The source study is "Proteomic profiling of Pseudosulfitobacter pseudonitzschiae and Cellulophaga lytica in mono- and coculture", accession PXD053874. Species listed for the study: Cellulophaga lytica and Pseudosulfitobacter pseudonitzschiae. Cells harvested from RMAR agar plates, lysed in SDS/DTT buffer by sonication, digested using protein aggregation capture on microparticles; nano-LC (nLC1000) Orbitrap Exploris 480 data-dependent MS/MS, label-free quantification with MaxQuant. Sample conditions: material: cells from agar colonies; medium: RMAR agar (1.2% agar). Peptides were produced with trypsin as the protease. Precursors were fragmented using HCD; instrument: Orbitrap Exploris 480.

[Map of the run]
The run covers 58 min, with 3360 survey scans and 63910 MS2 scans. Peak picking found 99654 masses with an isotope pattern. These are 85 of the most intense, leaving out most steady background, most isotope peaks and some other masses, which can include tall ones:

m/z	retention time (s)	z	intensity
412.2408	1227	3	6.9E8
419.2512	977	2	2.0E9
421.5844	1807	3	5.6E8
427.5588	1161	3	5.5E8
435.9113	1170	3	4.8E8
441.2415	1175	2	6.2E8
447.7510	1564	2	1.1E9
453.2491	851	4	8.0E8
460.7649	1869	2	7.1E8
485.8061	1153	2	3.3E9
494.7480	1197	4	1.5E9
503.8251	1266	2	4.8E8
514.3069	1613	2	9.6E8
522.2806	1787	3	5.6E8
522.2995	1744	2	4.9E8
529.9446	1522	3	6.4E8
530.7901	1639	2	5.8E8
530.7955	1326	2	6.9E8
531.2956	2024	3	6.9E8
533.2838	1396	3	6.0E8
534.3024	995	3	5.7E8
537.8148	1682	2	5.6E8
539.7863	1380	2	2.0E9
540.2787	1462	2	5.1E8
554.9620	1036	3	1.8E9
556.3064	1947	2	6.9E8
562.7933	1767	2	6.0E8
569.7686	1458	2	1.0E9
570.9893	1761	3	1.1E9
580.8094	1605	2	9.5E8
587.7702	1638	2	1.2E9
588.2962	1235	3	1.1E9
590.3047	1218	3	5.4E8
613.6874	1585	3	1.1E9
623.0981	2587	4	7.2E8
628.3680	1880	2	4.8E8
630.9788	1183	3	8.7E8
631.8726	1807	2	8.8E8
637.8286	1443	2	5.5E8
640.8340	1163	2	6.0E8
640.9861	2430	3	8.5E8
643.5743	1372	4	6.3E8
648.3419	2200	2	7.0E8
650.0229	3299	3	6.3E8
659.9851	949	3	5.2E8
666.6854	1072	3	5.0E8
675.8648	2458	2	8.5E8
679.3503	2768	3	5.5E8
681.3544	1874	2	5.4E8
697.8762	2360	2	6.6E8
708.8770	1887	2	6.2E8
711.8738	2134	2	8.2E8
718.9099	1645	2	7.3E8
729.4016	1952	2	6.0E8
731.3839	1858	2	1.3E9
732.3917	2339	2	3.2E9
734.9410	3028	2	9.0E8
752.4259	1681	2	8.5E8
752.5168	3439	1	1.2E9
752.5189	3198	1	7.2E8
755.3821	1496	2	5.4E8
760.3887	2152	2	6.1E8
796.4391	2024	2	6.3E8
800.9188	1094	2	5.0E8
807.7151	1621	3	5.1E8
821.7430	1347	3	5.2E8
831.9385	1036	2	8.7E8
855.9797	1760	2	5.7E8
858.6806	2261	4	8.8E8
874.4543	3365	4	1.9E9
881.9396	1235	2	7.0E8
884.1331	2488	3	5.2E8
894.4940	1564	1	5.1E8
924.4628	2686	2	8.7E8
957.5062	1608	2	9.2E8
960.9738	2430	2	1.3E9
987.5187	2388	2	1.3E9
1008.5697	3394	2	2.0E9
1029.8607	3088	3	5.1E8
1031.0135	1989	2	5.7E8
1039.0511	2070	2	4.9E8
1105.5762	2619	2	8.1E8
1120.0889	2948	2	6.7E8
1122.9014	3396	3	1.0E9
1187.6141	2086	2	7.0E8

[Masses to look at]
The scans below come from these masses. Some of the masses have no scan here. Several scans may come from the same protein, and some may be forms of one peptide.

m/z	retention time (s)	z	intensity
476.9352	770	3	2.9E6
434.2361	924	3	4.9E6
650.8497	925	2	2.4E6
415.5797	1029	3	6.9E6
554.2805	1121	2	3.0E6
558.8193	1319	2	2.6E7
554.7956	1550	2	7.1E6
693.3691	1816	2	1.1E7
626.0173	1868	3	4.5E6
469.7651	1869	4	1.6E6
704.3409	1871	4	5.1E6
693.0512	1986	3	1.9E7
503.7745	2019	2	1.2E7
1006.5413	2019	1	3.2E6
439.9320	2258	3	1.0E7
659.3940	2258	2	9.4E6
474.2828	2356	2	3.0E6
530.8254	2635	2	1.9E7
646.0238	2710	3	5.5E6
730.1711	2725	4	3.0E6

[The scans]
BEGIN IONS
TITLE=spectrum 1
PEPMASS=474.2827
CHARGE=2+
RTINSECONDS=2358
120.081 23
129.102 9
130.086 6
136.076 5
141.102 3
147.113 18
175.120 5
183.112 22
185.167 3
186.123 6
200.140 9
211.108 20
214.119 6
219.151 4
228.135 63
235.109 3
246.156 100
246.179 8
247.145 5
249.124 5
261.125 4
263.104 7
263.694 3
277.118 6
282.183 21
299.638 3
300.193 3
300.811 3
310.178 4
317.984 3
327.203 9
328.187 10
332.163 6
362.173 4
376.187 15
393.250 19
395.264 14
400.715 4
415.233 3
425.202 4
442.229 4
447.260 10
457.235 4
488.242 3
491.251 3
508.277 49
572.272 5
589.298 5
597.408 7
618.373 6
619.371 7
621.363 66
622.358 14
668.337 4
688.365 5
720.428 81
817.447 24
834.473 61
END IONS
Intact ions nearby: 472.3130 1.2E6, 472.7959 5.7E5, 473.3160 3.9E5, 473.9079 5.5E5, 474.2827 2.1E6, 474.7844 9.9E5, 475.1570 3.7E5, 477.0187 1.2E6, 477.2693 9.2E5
Annotated peaks: 147.113 -> y(1); 246.179 -> y(2); 393.250 -> y(3); 508.277 -> y(4); 621.363 -> y(5); 720.428 -> y(6); 834.473 -> y(7); 228.135 -> b(2); 327.203 -> b(3); 129.102 -> y(1)-H2O; 130.086 -> y(1)-NH3; 491.251 -> y(4)-NH3; 817.447 -> y(7)-NH3; 211.108 -> b(2)-NH3; 310.178 -> b(3)-NH3; 200.140 -> a(2); 186.123 -> int. NV-CO; 214.119 -> int. NV; 219.151 -> int. FV-CO; 235.109 -> int. DF-CO; 247.145 -> int. FV; 263.104 -> int. DF; 328.187 -> int. VLD; 362.173 -> int. DFV; 376.187 -> int. LDF; 442.229 -> int. NVLD; 120.081 -> imm(F)
Candidates:
#1 LNVLDFVK [very strong, 99%]
Source protein: Proline dehydrogenase (Celly_2975, F0RCR0)

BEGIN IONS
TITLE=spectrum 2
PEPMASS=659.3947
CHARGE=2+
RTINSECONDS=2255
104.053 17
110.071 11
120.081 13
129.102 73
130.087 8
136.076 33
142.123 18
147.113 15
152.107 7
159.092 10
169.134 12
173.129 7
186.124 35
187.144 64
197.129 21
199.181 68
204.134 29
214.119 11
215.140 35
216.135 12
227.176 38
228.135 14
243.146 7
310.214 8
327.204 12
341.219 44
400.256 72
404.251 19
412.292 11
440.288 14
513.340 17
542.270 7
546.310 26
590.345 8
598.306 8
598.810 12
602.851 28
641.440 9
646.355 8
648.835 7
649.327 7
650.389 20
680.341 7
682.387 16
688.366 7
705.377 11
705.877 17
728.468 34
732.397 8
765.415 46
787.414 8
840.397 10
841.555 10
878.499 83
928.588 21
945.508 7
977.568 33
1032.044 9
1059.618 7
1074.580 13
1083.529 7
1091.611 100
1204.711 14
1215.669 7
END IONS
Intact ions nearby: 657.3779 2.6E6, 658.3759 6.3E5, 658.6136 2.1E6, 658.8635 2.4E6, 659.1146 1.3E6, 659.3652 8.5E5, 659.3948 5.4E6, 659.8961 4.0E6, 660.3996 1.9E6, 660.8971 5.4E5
Annotated peaks: 147.113 -> y(1); 404.251 -> y(3); 650.389 -> y(5); 765.415 -> y(6); 878.499 -> y(7); 977.568 -> y(8); 1091.611 -> y(9); 546.310 -> y(9)++; 602.851 -> y(10)++; 227.176 -> b(2); 341.219 -> b(3); 440.288 -> b(4); 129.102 -> y(1)-H2O; 130.087 -> y(1)-NH3; 1074.580 -> y(9)-NH3; 199.181 -> a(2); 412.292 -> a(4); 186.124 -> int. NV-CO; 214.119 -> int. NV; 228.135 -> int. LN; 327.204 -> int. LNV; 120.081 -> imm(F)
Candidates:
#1 ILNVLDFVKEK [very strong, 99%]
Source protein: Proline dehydrogenase (Celly_2975, F0RCR0)

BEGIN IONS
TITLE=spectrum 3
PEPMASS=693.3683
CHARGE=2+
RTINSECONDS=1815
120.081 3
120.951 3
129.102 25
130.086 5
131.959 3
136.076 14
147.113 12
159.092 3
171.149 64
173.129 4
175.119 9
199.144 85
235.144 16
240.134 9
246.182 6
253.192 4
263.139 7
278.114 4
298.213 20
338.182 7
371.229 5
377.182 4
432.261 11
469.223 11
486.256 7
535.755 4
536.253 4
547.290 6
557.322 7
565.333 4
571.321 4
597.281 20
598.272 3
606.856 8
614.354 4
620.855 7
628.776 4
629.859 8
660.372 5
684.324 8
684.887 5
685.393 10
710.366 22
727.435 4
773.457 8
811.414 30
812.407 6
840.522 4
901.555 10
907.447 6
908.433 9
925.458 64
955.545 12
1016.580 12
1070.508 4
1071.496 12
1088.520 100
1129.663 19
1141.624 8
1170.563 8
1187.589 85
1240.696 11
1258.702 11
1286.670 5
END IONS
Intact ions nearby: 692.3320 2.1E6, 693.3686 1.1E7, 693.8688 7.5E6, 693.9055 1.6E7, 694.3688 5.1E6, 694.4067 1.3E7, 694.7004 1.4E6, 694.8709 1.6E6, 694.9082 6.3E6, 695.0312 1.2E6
Annotated peaks: 175.119 -> y(1); 338.182 -> y(2); 469.223 -> y(3); 597.281 -> y(4); 710.366 -> y(5); 811.414 -> y(6); 925.458 -> y(7); 1088.520 -> y(8); 1187.589 -> y(9); 199.144 -> b(2); 298.213 -> b(3); 907.447 -> y(7)-H2O; 908.433 -> y(7)-NH3; 1070.508 -> y(8)-H2O; 1071.496 -> y(8)-NH3; 535.755 -> y(8)-H2O++; 536.253 -> y(8)-NH3++; 1170.563 -> y(9)-NH3; 171.149 -> a(2); 235.144 -> int. VY-CO; 263.139 -> int. VY; 278.114 -> int. YN; 377.182 -> int. VYN; 136.076 -> imm(Y)
Candidates:
#1 VVVYNTLQMYR [very strong, 99%]
Source protein: Proline dehydrogenase (Celly_2975, F0RCR0)
Probable co-eluting peptide: KEIDKLIDWVK (2+, m/z 693.90): 147.113 -> y(1); 246.182 -> y(2); 371.229 -> b(3); 432.261 -> y(3); 486.256 -> b(4); 547.290 -> y(4); 614.354 -> b(5); 660.372 -> y(5); 727.435 -> b(6); 773.457 -> y(6); 840.522 -> b(7); 901.555 -> y(7); 955.545 -> b(8); 1016.580 -> y(8); 1129.663 -> y(9); 1141.624 -> b(9); 1240.696 -> b(10); 1258.702 -> y(10)

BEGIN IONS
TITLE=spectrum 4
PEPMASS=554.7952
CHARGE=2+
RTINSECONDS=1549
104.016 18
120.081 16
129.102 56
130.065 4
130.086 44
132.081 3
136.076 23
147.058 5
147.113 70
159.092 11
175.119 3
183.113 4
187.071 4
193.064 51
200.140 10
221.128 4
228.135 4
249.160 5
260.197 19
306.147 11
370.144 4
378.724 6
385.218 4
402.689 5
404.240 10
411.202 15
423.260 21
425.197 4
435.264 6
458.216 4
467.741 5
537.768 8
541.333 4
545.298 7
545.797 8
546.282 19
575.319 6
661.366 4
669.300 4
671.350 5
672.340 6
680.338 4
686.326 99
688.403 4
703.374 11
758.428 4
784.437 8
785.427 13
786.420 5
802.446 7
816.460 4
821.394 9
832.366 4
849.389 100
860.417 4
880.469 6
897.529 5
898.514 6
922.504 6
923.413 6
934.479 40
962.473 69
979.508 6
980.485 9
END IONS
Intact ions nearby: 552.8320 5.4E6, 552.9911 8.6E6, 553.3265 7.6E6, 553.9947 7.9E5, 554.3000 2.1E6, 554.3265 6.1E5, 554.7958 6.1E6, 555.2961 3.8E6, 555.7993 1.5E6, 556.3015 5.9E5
Annotated peaks: 147.113 -> y(1); 260.197 -> y(2); 423.260 -> y(3); 404.240 -> y(6)++; 922.504 -> y(7); 458.216 -> b(3); 686.326 -> b(5); 849.389 -> b(6); 425.197 -> b(6)++; 962.473 -> b(7); 129.102 -> y(1)-H2O; 130.086 -> y(1)-NH3; 669.300 -> b(5)-NH3; 832.366 -> b(6)-NH3; 821.394 -> a(6); 934.479 -> a(7); 546.282 -> p-NH3++; 385.218 -> int. DRL; 136.076 -> imm(Y); 159.092 -> imm(W)
Candidates:
#1 WDRLDYLK [very strong, 99%]
Source protein: Proline dehydrogenase (Celly_2975, F0RCR0)

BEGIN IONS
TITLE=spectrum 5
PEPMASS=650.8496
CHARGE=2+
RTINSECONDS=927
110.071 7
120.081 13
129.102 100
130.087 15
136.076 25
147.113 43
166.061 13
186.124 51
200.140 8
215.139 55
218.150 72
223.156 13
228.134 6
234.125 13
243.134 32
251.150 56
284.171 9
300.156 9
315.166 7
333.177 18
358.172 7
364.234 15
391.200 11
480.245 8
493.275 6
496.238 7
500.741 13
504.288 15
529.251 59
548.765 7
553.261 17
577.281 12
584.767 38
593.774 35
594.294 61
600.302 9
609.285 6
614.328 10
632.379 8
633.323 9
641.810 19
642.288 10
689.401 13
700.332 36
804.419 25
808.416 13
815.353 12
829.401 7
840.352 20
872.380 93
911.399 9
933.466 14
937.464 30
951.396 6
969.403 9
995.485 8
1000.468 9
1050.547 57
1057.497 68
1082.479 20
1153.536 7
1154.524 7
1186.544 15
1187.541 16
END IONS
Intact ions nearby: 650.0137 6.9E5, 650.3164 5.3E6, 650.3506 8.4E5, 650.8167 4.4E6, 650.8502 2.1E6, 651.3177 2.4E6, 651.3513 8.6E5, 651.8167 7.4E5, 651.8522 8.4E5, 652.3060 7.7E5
Annotated peaks: 147.113 -> y(1); 480.245 -> y(4); 609.285 -> y(5); 808.416 -> y(7); 937.464 -> y(8); 1050.547 -> y(9); 251.150 -> b(2); 364.234 -> b(3); 493.275 -> b(4); 129.102 -> y(1)-H2O; 130.087 -> y(1)-NH3; 804.419 -> b(7)-NH3; 933.466 -> b(8)-NH3; 223.156 -> a(2); 110.071 -> imm(H); 120.081 -> imm(F)
Candidates:
#1 LHIEAKEEGFK [very strong, 99%]
Source protein: Proline dehydrogenase (Celly_2975, F0RCR0)

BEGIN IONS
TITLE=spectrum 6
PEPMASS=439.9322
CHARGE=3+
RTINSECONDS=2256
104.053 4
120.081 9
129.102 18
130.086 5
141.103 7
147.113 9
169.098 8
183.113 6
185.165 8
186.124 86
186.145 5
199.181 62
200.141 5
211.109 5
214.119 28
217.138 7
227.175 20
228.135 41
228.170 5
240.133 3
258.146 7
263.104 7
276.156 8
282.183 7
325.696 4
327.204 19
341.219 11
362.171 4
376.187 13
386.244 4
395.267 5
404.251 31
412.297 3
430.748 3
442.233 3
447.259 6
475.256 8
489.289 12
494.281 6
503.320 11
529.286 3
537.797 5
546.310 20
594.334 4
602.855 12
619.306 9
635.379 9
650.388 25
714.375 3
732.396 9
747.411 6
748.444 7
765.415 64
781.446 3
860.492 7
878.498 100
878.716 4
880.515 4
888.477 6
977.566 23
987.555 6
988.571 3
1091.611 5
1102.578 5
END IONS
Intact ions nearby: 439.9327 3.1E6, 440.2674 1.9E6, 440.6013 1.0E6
Same neutral mass as scan 2, at another charge and at about the same time. Recurring here: scan 2's y(3), y(5), y(6), y(7), y(8), y(9), y(9)++ and y(10)++.
Annotated peaks: 147.113 -> y(1); 276.156 -> y(2); 404.251 -> y(3); 503.320 -> y(4); 650.388 -> y(5); 325.696 -> y(5)++; 765.415 -> y(6); 878.498 -> y(7); 977.566 -> y(8); 489.289 -> y(8)++; 1091.611 -> y(9); 546.310 -> y(9)++; 602.855 -> y(10)++; 227.175 -> b(2); 341.219 -> b(3); 129.102 -> y(1)-H2O; 130.086 -> y(1)-NH3; 258.146 -> y(2)-H2O; 386.244 -> y(3)-H2O; 747.411 -> y(6)-H2O; 860.492 -> y(7)-H2O; 430.748 -> y(7)-H2O++; 537.797 -> y(9)-NH3++; 594.334 -> y(10)-NH3++; 199.181 -> a(2); 186.124 -> int. NV-CO; 200.141 -> int. LN-CO; 214.119 -> int. NV; 228.135 -> int. LN; 228.170 -> int. VK; 263.104 -> int. DF; 327.204 -> int. LNV; 362.171 -> int. DFV; 376.187 -> int. LDF; 442.233 -> int. NVLD; 475.256 -> int. VLDF; 120.081 -> imm(F)
Candidates:
#1 ILNVLDFVKEK [very strong, 99%]
Source protein: Proline dehydrogenase (Celly_2975, F0RCR0)

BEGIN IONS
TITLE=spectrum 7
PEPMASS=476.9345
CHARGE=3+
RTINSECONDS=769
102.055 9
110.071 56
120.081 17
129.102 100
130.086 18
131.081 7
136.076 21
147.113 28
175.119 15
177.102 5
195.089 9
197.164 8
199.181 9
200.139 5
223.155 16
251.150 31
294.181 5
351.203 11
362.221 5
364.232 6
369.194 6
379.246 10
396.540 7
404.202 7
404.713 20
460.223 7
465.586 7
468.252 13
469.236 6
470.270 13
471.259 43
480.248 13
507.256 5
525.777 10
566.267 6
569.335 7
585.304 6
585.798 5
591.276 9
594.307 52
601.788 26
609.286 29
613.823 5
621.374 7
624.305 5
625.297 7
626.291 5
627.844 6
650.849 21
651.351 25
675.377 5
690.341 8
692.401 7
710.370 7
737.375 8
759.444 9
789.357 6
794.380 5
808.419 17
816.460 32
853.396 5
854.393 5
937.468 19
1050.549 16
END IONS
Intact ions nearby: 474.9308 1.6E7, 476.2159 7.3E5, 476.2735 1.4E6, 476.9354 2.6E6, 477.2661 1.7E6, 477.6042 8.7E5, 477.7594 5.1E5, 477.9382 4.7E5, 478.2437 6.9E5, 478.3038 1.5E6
Against scan 5, the neutral mass is about 128.10 Da heavier. The peaks in common include that scan's y(1), y(4), y(5), y(7), y(8) and y(9). Moved by the same mass: that scan's b(2) to 379.246 (b(3) here), b(4) to 621.374 (b(5) here).
Annotated peaks: 147.113 -> y(1); 294.181 -> y(2); 351.203 -> y(3); 480.248 -> y(4); 609.286 -> y(5); 369.194 -> y(6)++; 808.419 -> y(7); 404.713 -> y(7)++; 937.468 -> y(8); 469.236 -> y(8)++; 1050.549 -> y(9); 525.777 -> y(9)++; 594.307 -> y(10)++; 396.540 -> y(10)+++; 650.849 -> y(11)++; 379.246 -> b(3); 621.374 -> b(5); 129.102 -> y(1)-H2O; 130.086 -> y(1)-NH3; 591.276 -> y(5)-H2O; 585.304 -> y(10)-H2O++; 585.798 -> y(10)-NH3++; 362.221 -> b(3)-NH3; 675.377 -> b(6)-NH3; 471.259 -> p-NH3+++; 200.139 -> int. AK; 223.155 -> int. LH-CO; 251.150 -> int. LH; 364.232 -> int. LHI; 102.055 -> imm(E); 110.071 -> imm(H); 120.081 -> imm(F); 651.351 -> y(11)++ isotope
Candidates:
#1 KLHIEAKEEGFK [very strong, 99%]
Source protein: Proline dehydrogenase (Celly_2975, F0RCR0)

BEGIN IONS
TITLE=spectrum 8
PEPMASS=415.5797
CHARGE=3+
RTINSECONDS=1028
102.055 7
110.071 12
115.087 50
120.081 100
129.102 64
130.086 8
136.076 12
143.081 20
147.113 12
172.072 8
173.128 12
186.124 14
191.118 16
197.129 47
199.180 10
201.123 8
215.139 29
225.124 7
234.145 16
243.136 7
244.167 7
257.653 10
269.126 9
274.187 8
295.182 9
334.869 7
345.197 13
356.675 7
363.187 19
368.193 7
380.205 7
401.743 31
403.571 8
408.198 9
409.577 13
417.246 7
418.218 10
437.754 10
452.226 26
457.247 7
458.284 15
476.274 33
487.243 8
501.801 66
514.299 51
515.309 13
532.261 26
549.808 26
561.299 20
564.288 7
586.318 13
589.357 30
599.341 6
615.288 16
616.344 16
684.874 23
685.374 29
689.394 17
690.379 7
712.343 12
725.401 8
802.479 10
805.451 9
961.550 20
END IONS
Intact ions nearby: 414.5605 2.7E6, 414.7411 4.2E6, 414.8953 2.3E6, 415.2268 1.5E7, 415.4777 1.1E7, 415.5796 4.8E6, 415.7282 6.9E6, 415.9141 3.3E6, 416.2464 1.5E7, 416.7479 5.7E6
Annotated peaks: 147.113 -> y(1); 561.299 -> y(4); 689.394 -> y(5); 345.197 -> y(5)++; 802.479 -> y(6); 401.743 -> y(6)++; 458.284 -> y(7)++; 501.801 -> y(8)++; 334.869 -> y(8)+++; 243.136 -> b(2); 549.808 -> b(9)++; 129.102 -> y(1)-H2O; 130.086 -> y(1)-NH3; 225.124 -> b(2)-H2O; 102.055 -> a(1); 215.139 -> a(2); 409.577 -> p-H2O+++
Candidates:
#1 ELSLLKEERK [very strong, 99%]
Source protein: Proline dehydrogenase (Celly_2975, F0RCR0)
Probable co-eluting peptide: RFNNPYYNR (3+, m/z 415.20): 418.218 -> b(3); 452.226 -> y(3); 532.261 -> b(4); 615.288 -> y(4); 712.343 -> y(5)

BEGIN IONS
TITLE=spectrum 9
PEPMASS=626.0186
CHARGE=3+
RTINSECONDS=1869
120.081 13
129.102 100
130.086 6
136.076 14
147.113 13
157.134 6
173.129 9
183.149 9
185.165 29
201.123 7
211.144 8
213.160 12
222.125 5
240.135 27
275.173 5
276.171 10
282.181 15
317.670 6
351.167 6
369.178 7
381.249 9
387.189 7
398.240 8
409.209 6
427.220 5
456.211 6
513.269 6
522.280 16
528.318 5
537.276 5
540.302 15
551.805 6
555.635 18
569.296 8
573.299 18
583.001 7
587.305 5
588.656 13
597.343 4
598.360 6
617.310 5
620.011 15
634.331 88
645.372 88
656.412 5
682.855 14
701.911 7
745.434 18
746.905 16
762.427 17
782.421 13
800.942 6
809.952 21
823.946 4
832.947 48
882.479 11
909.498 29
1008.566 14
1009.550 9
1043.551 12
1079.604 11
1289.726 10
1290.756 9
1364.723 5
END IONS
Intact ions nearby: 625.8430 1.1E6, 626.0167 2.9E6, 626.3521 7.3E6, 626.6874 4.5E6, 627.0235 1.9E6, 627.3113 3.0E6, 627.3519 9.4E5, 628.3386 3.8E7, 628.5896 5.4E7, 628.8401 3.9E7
Annotated peaks: 537.276 -> y(5); 634.331 -> y(6); 317.670 -> y(6)++; 762.427 -> y(7); 909.498 -> y(8); 1008.566 -> y(9); 1079.604 -> y(10); 540.302 -> y(10)++; 1289.726 -> y(12); 645.372 -> y(12)++; 701.911 -> y(13)++; 745.434 -> y(14)++; 809.952 -> y(15)++; 583.001 -> y(16)+++; 387.189 -> b(3); 587.305 -> b(5); 617.310 -> y(6)-NH3; 800.942 -> y(15)-H2O++; 240.135 -> b(2)-H2O; 369.178 -> b(3)-H2O; 456.211 -> b(4)-H2O; 569.296 -> b(5)-H2O; 620.011 -> p-H2O+++; 173.129 -> int. SI-CO; 183.149 -> int. IP-CO; 201.123 -> int. SI; 211.144 -> int. IP; 276.171 -> int. FK; 282.181 -> int. PLA; 381.249 -> int. PLAV; 427.220 -> int. ESIP; 528.318 -> int. PLAVF; 656.412 -> int. PLAVFK; 120.081 -> imm(F)
Candidates:
#1 EKESIPLAVFKPTGFGR [very strong, 99%]
Source protein: Proline dehydrogenase (Celly_2975, F0RCR0)

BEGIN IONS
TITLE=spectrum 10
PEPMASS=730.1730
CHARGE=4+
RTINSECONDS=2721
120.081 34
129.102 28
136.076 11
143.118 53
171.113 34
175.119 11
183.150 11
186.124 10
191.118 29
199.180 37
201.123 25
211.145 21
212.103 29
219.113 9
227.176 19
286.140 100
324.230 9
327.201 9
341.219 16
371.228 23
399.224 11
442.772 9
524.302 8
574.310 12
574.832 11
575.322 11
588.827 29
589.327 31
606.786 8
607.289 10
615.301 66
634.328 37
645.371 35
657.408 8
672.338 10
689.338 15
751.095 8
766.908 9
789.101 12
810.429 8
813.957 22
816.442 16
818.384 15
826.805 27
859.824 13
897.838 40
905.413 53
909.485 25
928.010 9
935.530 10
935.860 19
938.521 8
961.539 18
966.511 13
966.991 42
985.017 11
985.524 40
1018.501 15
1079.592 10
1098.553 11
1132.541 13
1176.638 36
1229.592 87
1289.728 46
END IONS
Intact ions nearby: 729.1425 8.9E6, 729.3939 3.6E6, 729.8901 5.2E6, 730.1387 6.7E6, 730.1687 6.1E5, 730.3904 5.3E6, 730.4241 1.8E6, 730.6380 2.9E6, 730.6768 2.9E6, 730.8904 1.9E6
Against scan 9, this peptide measures about 1041.63 Da heavier. Recurring here: scan 9's y(6), y(8), y(10), y(12) and y(12)++.
Annotated peaks: 175.119 -> y(1); 634.328 -> y(6); 909.485 -> y(8); 1079.592 -> y(10); 1289.728 -> y(12); 645.371 -> y(12)++; 938.521 -> y(17)++; 789.101 -> y(21)+++; 826.805 -> y(22)+++; 859.824 -> y(23)+++; 897.838 -> y(24)+++; 935.530 -> y(25)+++; 227.176 -> b(2); 341.219 -> b(3); 199.180 -> a(2); 324.230 -> int. IPL; 327.201 -> int. LNV; 120.081 -> imm(F); 935.860 -> y(25)+++ isotope
Candidates:
#1 ILNVLDFVKEKESIPLAVFKPTGFGR [strong, 90%]
Source protein: Proline dehydrogenase (Celly_2975, F0RCR0)
Probable co-eluting peptide: GLDIPLLPHVINYEIPNISEDYVHR (4+, m/z 729.89): 171.113 -> b(2); 286.140 -> b(3); 399.224 -> b(4); 574.310 -> y(4); 689.338 -> y(5); 818.384 -> y(6); 905.413 -> y(7); 1018.501 -> y(8); 1132.541 -> y(9); 1229.592 -> y(10)

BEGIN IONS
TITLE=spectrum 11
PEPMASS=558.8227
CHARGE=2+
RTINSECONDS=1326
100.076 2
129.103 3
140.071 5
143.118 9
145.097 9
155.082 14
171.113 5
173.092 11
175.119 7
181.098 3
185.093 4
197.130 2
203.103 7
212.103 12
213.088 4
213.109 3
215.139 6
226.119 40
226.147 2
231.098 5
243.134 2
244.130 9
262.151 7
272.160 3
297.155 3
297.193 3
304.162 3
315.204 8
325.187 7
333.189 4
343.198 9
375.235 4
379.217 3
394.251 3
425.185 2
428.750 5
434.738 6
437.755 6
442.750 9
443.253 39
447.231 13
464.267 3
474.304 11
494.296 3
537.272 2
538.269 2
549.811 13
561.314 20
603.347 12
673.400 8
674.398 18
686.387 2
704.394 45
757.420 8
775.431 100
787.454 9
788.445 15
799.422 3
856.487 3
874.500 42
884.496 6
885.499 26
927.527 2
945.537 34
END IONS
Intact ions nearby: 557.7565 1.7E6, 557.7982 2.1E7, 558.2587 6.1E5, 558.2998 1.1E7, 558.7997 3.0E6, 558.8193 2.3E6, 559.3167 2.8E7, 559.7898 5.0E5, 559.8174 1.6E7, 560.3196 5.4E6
Annotated peaks: 175.119 -> y(1); 304.162 -> y(2); 874.500 -> y(7); 437.755 -> y(7)++; 494.296 -> y(8)++; 243.134 -> b(2); 443.253 -> b(4); 856.487 -> y(7)-H2O; 428.750 -> y(7)-H2O++; 215.139 -> a(2); 549.811 -> p-H2O++
Candidates:
#1 ELSLLKEER [weak, 45%]
#2 none of these [weak, 55%]
Source protein: Proline dehydrogenase (Celly_2975, F0RCR0), if the peptide is right
Probable co-eluting peptide: ATAVATEVLSR (2+, m/z 559.32): 173.092 -> b(2); 244.130 -> b(3); 262.151 -> y(2); 343.198 -> b(4); 375.235 -> y(3); 474.304 -> y(4); 603.347 -> y(5); 704.394 -> y(6); 775.431 -> y(7); 945.537 -> y(9)

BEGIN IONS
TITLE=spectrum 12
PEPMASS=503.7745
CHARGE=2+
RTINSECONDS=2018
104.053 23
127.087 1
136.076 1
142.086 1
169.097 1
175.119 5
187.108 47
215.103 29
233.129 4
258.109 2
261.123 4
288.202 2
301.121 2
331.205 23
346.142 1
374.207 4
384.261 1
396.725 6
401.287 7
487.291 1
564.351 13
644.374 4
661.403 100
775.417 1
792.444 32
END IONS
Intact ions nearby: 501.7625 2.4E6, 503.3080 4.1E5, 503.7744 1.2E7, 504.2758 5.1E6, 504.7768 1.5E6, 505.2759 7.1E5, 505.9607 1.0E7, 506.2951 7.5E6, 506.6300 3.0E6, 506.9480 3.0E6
Annotated peaks: 175.119 -> y(1); 288.202 -> y(2); 401.287 -> y(3); 564.351 -> y(4); 661.403 -> y(5); 331.205 -> y(5)++; 792.444 -> y(6); 396.725 -> y(6)++; 215.103 -> b(2); 346.142 -> b(3); 384.261 -> y(3)-NH3; 644.374 -> y(5)-NH3; 775.417 -> y(6)-NH3; 187.108 -> a(2); 233.129 -> int. PY-CO; 261.123 -> int. PY; 374.207 -> int. PYL; 487.291 -> int. PYLI; 104.053 -> imm(M); 136.076 -> imm(Y)
Candidates:
#1 DVMPYLIR [very strong, 99%]
Source protein: Proline dehydrogenase (Celly_2975, F0RCR0)

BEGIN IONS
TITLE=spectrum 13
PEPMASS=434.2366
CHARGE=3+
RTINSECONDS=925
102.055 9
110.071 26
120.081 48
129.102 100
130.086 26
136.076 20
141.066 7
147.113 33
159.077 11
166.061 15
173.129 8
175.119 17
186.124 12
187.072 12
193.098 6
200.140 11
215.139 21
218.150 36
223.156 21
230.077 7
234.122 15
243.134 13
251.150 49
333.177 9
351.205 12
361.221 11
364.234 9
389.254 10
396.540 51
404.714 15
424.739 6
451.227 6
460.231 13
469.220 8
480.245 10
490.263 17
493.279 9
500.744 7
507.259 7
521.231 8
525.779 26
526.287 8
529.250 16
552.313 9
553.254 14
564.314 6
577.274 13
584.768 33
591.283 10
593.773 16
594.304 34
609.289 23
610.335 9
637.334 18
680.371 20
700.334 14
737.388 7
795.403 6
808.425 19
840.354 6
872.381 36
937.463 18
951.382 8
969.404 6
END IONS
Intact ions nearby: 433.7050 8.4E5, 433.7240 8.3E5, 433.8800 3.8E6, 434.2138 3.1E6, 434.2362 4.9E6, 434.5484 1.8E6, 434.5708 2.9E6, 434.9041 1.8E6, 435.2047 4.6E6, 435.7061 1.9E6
The same neutral mass as scan 5, at another charge and at about the same time. Recurring here: scan 5's b(2), b(3), b(4), y(1), y(4), y(5), y(7) and y(8).
Annotated peaks: 147.113 -> y(1); 351.205 -> y(3); 480.245 -> y(4); 609.289 -> y(5); 737.388 -> y(6); 808.425 -> y(7); 404.714 -> y(7)++; 937.463 -> y(8); 525.779 -> y(9)++; 594.304 -> y(10)++; 396.540 -> y(10)+++; 251.150 -> b(2); 364.234 -> b(3); 493.279 -> b(4); 564.314 -> b(5); 129.102 -> y(1)-H2O; 130.086 -> y(1)-NH3; 591.283 -> y(5)-H2O; 460.231 -> y(8)-H2O++; 223.156 -> a(2); 451.227 -> int. HIEA; 102.055 -> imm(E); 110.071 -> imm(H); 120.081 -> imm(F)
Candidates:
#1 LHIEAKEEGFK [very strong, 99%]
Source protein: Proline dehydrogenase (Celly_2975, F0RCR0)

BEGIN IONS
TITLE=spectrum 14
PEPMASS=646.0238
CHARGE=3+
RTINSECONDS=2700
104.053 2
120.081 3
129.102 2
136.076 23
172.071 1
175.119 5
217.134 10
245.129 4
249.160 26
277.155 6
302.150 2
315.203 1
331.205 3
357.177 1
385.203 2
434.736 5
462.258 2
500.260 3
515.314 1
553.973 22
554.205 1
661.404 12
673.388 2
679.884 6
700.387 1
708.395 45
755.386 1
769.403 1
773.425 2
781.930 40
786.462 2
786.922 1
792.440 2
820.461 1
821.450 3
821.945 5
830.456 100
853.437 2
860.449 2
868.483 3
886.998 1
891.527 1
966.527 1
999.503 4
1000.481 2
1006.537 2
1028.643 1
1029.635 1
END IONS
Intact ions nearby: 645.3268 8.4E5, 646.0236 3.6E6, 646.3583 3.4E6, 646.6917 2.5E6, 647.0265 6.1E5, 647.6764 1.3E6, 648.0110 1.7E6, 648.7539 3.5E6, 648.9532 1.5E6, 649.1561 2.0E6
Against scan 12, this peptide measures about 929.52 Da heavier. Shared peaks include that scan's y(1), y(5), y(5)++ and y(6).
Annotated peaks: 175.119 -> y(1); 661.404 -> y(5); 331.205 -> y(5)++; 792.440 -> y(6); 1006.537 -> y(8); 679.884 -> y(11)++; 708.395 -> y(12)++; 781.930 -> y(13)++; 830.456 -> y(14)++; 553.973 -> y(14)+++; 886.998 -> y(15)++; 277.155 -> b(2); 821.450 -> y(14)-H2O++; 821.945 -> y(14)-NH3++; 249.160 -> a(2); 217.134 -> int. PF-CO; 245.129 -> int. PF; 302.150 -> int. PFG; 104.053 -> imm(M); 120.081 -> imm(F); 136.076 -> imm(Y)
Candidates:
#1 YLPFGPVRDVMPYLIR [very strong, 99%]
Source protein: Proline dehydrogenase (Celly_2975, F0RCR0)

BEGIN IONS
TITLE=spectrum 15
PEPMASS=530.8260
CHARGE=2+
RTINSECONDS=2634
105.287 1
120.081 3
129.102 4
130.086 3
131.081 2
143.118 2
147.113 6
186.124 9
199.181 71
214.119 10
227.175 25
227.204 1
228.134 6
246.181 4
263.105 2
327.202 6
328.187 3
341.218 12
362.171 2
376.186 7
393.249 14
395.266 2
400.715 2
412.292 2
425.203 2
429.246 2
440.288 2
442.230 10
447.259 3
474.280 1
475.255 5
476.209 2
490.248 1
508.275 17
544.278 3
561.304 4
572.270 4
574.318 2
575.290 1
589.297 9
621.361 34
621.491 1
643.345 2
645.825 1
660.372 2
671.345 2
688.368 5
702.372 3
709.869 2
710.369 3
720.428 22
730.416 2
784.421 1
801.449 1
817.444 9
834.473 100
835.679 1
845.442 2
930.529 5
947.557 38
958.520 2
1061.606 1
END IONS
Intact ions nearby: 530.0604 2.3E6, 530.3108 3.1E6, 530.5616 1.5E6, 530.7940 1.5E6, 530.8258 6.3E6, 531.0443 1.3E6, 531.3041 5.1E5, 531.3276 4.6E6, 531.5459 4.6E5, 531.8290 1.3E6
Relative to scan 1, the neutral mass is about 113.09 Da heavier. Recurring here: scan 1's y(1), y(2), y(3), y(4), y(5), y(6) and y(7). Moved by the same mass: that scan's b(2) to 341.218 (b(3) here), b(3) to 440.288 (b(4) here).
Annotated peaks: 147.113 -> y(1); 246.181 -> y(2); 393.249 -> y(3); 508.275 -> y(4); 621.361 -> y(5); 720.428 -> y(6); 834.473 -> y(7); 947.557 -> y(8); 474.280 -> y(8)++; 227.175 -> b(2); 341.218 -> b(3); 440.288 -> b(4); 129.102 -> y(1)-H2O; 130.086 -> y(1)-NH3; 817.444 -> y(7)-NH3; 930.529 -> y(8)-NH3; 199.181 -> a(2); 412.292 -> a(4); 186.124 -> int. NV-CO; 214.119 -> int. NV; 228.134 -> int. LN; 263.105 -> int. DF; 327.202 -> int. LNV; 328.187 -> int. VLD; 362.171 -> int. DFV; 376.186 -> int. LDF; 442.230 -> int. NVLD; 475.255 -> int. VLDF; 120.081 -> imm(F)
Candidates:
#1 ILNVLDFVK [very strong, 99%]
Source protein: Proline dehydrogenase (Celly_2975, F0RCR0)

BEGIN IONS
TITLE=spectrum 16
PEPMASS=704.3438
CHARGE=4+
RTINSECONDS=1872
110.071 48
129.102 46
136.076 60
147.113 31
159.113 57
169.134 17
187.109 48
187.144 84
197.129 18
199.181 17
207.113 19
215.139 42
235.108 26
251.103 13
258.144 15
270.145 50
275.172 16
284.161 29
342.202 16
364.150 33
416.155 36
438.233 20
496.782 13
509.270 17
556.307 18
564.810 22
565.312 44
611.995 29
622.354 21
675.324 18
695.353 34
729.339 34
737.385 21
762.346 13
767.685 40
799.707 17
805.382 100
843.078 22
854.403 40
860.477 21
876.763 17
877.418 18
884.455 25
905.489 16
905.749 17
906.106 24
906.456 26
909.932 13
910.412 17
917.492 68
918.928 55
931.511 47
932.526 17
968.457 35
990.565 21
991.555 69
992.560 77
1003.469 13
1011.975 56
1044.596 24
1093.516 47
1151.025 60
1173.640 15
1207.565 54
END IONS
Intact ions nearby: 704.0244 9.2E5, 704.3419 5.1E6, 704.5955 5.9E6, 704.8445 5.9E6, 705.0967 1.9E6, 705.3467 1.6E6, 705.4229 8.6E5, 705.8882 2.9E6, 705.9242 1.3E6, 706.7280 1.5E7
Annotated peaks: 147.113 -> y(1); 275.172 -> y(2); 438.233 -> y(3); 509.270 -> y(4); 622.354 -> y(5); 737.385 -> y(6); 884.455 -> y(7); 854.403 -> y(14)++; 918.928 -> y(15)++; 968.457 -> y(16)++; 1011.975 -> y(17)++; 1093.516 -> y(18)++; 729.339 -> y(18)+++; 1151.025 -> y(19)++; 767.685 -> y(19)+++; 1207.565 -> y(20)++; 805.382 -> y(20)+++; 843.078 -> y(21)+++; 876.763 -> y(22)+++; 905.749 -> y(23)+++; 187.109 -> b(2); 129.102 -> y(1)-H2O; 258.144 -> y(2)-NH3; 909.932 -> y(15)-H2O++; 910.412 -> y(15)-NH3++; 1003.469 -> y(17)-NH3++; 270.145 -> b(3)-H2O; 159.113 -> a(2); 187.144 -> int. TI-CO; 197.129 -> int. TI-H2O; 207.113 -> int. AY-CO; 215.139 -> int. TI; 235.108 -> int. AY; 251.103 -> int. YS; 342.202 -> int. ILD; 110.071 -> imm(H); 136.076 -> imm(Y)
Candidates:
#1 VSTILDYSVEGKEEENHFDLAYQK [very strong, 99%]
Source protein: Proline dehydrogenase (Celly_2975, F0RCR0)

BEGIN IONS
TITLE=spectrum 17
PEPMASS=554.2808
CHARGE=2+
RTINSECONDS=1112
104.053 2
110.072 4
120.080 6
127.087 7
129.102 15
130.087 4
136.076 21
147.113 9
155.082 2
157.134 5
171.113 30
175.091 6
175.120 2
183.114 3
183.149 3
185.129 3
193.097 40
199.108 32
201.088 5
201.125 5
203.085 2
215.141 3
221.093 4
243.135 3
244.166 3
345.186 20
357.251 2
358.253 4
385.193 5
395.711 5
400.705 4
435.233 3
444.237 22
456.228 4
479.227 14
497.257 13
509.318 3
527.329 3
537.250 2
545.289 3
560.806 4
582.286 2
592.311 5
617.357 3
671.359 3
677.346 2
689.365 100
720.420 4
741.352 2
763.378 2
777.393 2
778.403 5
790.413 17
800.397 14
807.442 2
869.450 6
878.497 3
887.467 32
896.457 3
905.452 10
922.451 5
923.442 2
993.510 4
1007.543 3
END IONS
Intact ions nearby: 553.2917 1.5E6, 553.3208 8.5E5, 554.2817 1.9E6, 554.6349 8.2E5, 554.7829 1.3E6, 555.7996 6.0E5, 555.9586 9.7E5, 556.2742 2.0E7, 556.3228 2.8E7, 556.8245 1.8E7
Annotated peaks: 147.113 -> y(1); 479.227 -> y(4); 592.311 -> y(5); 689.365 -> y(6); 345.186 -> y(6)++; 790.413 -> y(7); 395.711 -> y(7)++; 887.467 -> y(8); 444.237 -> y(8)++; 221.093 -> b(2); 129.102 -> y(1)-H2O; 130.087 -> y(1)-NH3; 671.359 -> y(6)-H2O; 869.450 -> y(8)-H2O; 435.233 -> y(8)-H2O++; 193.097 -> a(2); 171.113 -> int. PT-CO; 199.108 -> int. PT; 385.193 -> int. PIC[+71.0371]; 456.228 -> int. PIC[+71.0371]A; 136.076 -> imm(Y)
Candidates:
#1 GYPTPIC[+71.0371]ASK [strong, 90%]
Source protein: Proline dehydrogenase (Celly_2975, F0RCR0)

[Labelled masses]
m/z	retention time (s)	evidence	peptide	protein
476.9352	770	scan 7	KLHIEAKEEGFK	Proline dehydrogenase (F0RCR0)
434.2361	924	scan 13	LHIEAKEEGFK	Proline dehydrogenase (F0RCR0)
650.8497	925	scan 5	LHIEAKEEGFK	Proline dehydrogenase (F0RCR0)
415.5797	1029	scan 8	ELSLLKEERK	Proline dehydrogenase (F0RCR0)
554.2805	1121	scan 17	GYPTPIC[+71.0371]ASK	Proline dehydrogenase (F0RCR0)
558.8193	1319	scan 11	ELSLLKEER (only a guess)	Proline dehydrogenase (F0RCR0), if the peptide is right
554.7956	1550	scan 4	WDRLDYLK	Proline dehydrogenase (F0RCR0)
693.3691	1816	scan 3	VVVYNTLQMYR	Proline dehydrogenase (F0RCR0)
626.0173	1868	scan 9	EKESIPLAVFKPTGFGR	Proline dehydrogenase (F0RCR0)
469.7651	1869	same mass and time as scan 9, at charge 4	EKESIPLAVFKPTGFGR	Proline dehydrogenase (F0RCR0)
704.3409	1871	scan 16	VSTILDYSVEGKEEENHFDLAYQK	Proline dehydrogenase (F0RCR0)
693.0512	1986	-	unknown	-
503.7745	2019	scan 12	DVMPYLIR	Proline dehydrogenase (F0RCR0)
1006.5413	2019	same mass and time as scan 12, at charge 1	DVMPYLIR	Proline dehydrogenase (F0RCR0)
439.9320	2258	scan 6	ILNVLDFVKEK	Proline dehydrogenase (F0RCR0)
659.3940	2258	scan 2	ILNVLDFVKEK	Proline dehydrogenase (F0RCR0)
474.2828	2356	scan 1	LNVLDFVK	Proline dehydrogenase (F0RCR0)
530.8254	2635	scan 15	ILNVLDFVK	Proline dehydrogenase (F0RCR0)
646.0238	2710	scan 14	YLPFGPVRDVMPYLIR	Proline dehydrogenase (F0RCR0)
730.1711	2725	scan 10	ILNVLDFVKEKESIPLAVFKPTGFGR	Proline dehydrogenase (F0RCR0)

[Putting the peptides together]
- Scans 1, 2, 3, 4, 5, 6, 7, 8, 9, 10, 12, 13, 14, 15, 16 and 17: 14 peptides of Proline dehydrogenase (Celly_2975, F0RCR0). These scans cover residues 86-135, 206-236, 258-267, 345-360 and 375-384 of its 388 residues. Scan 11 may belong here too.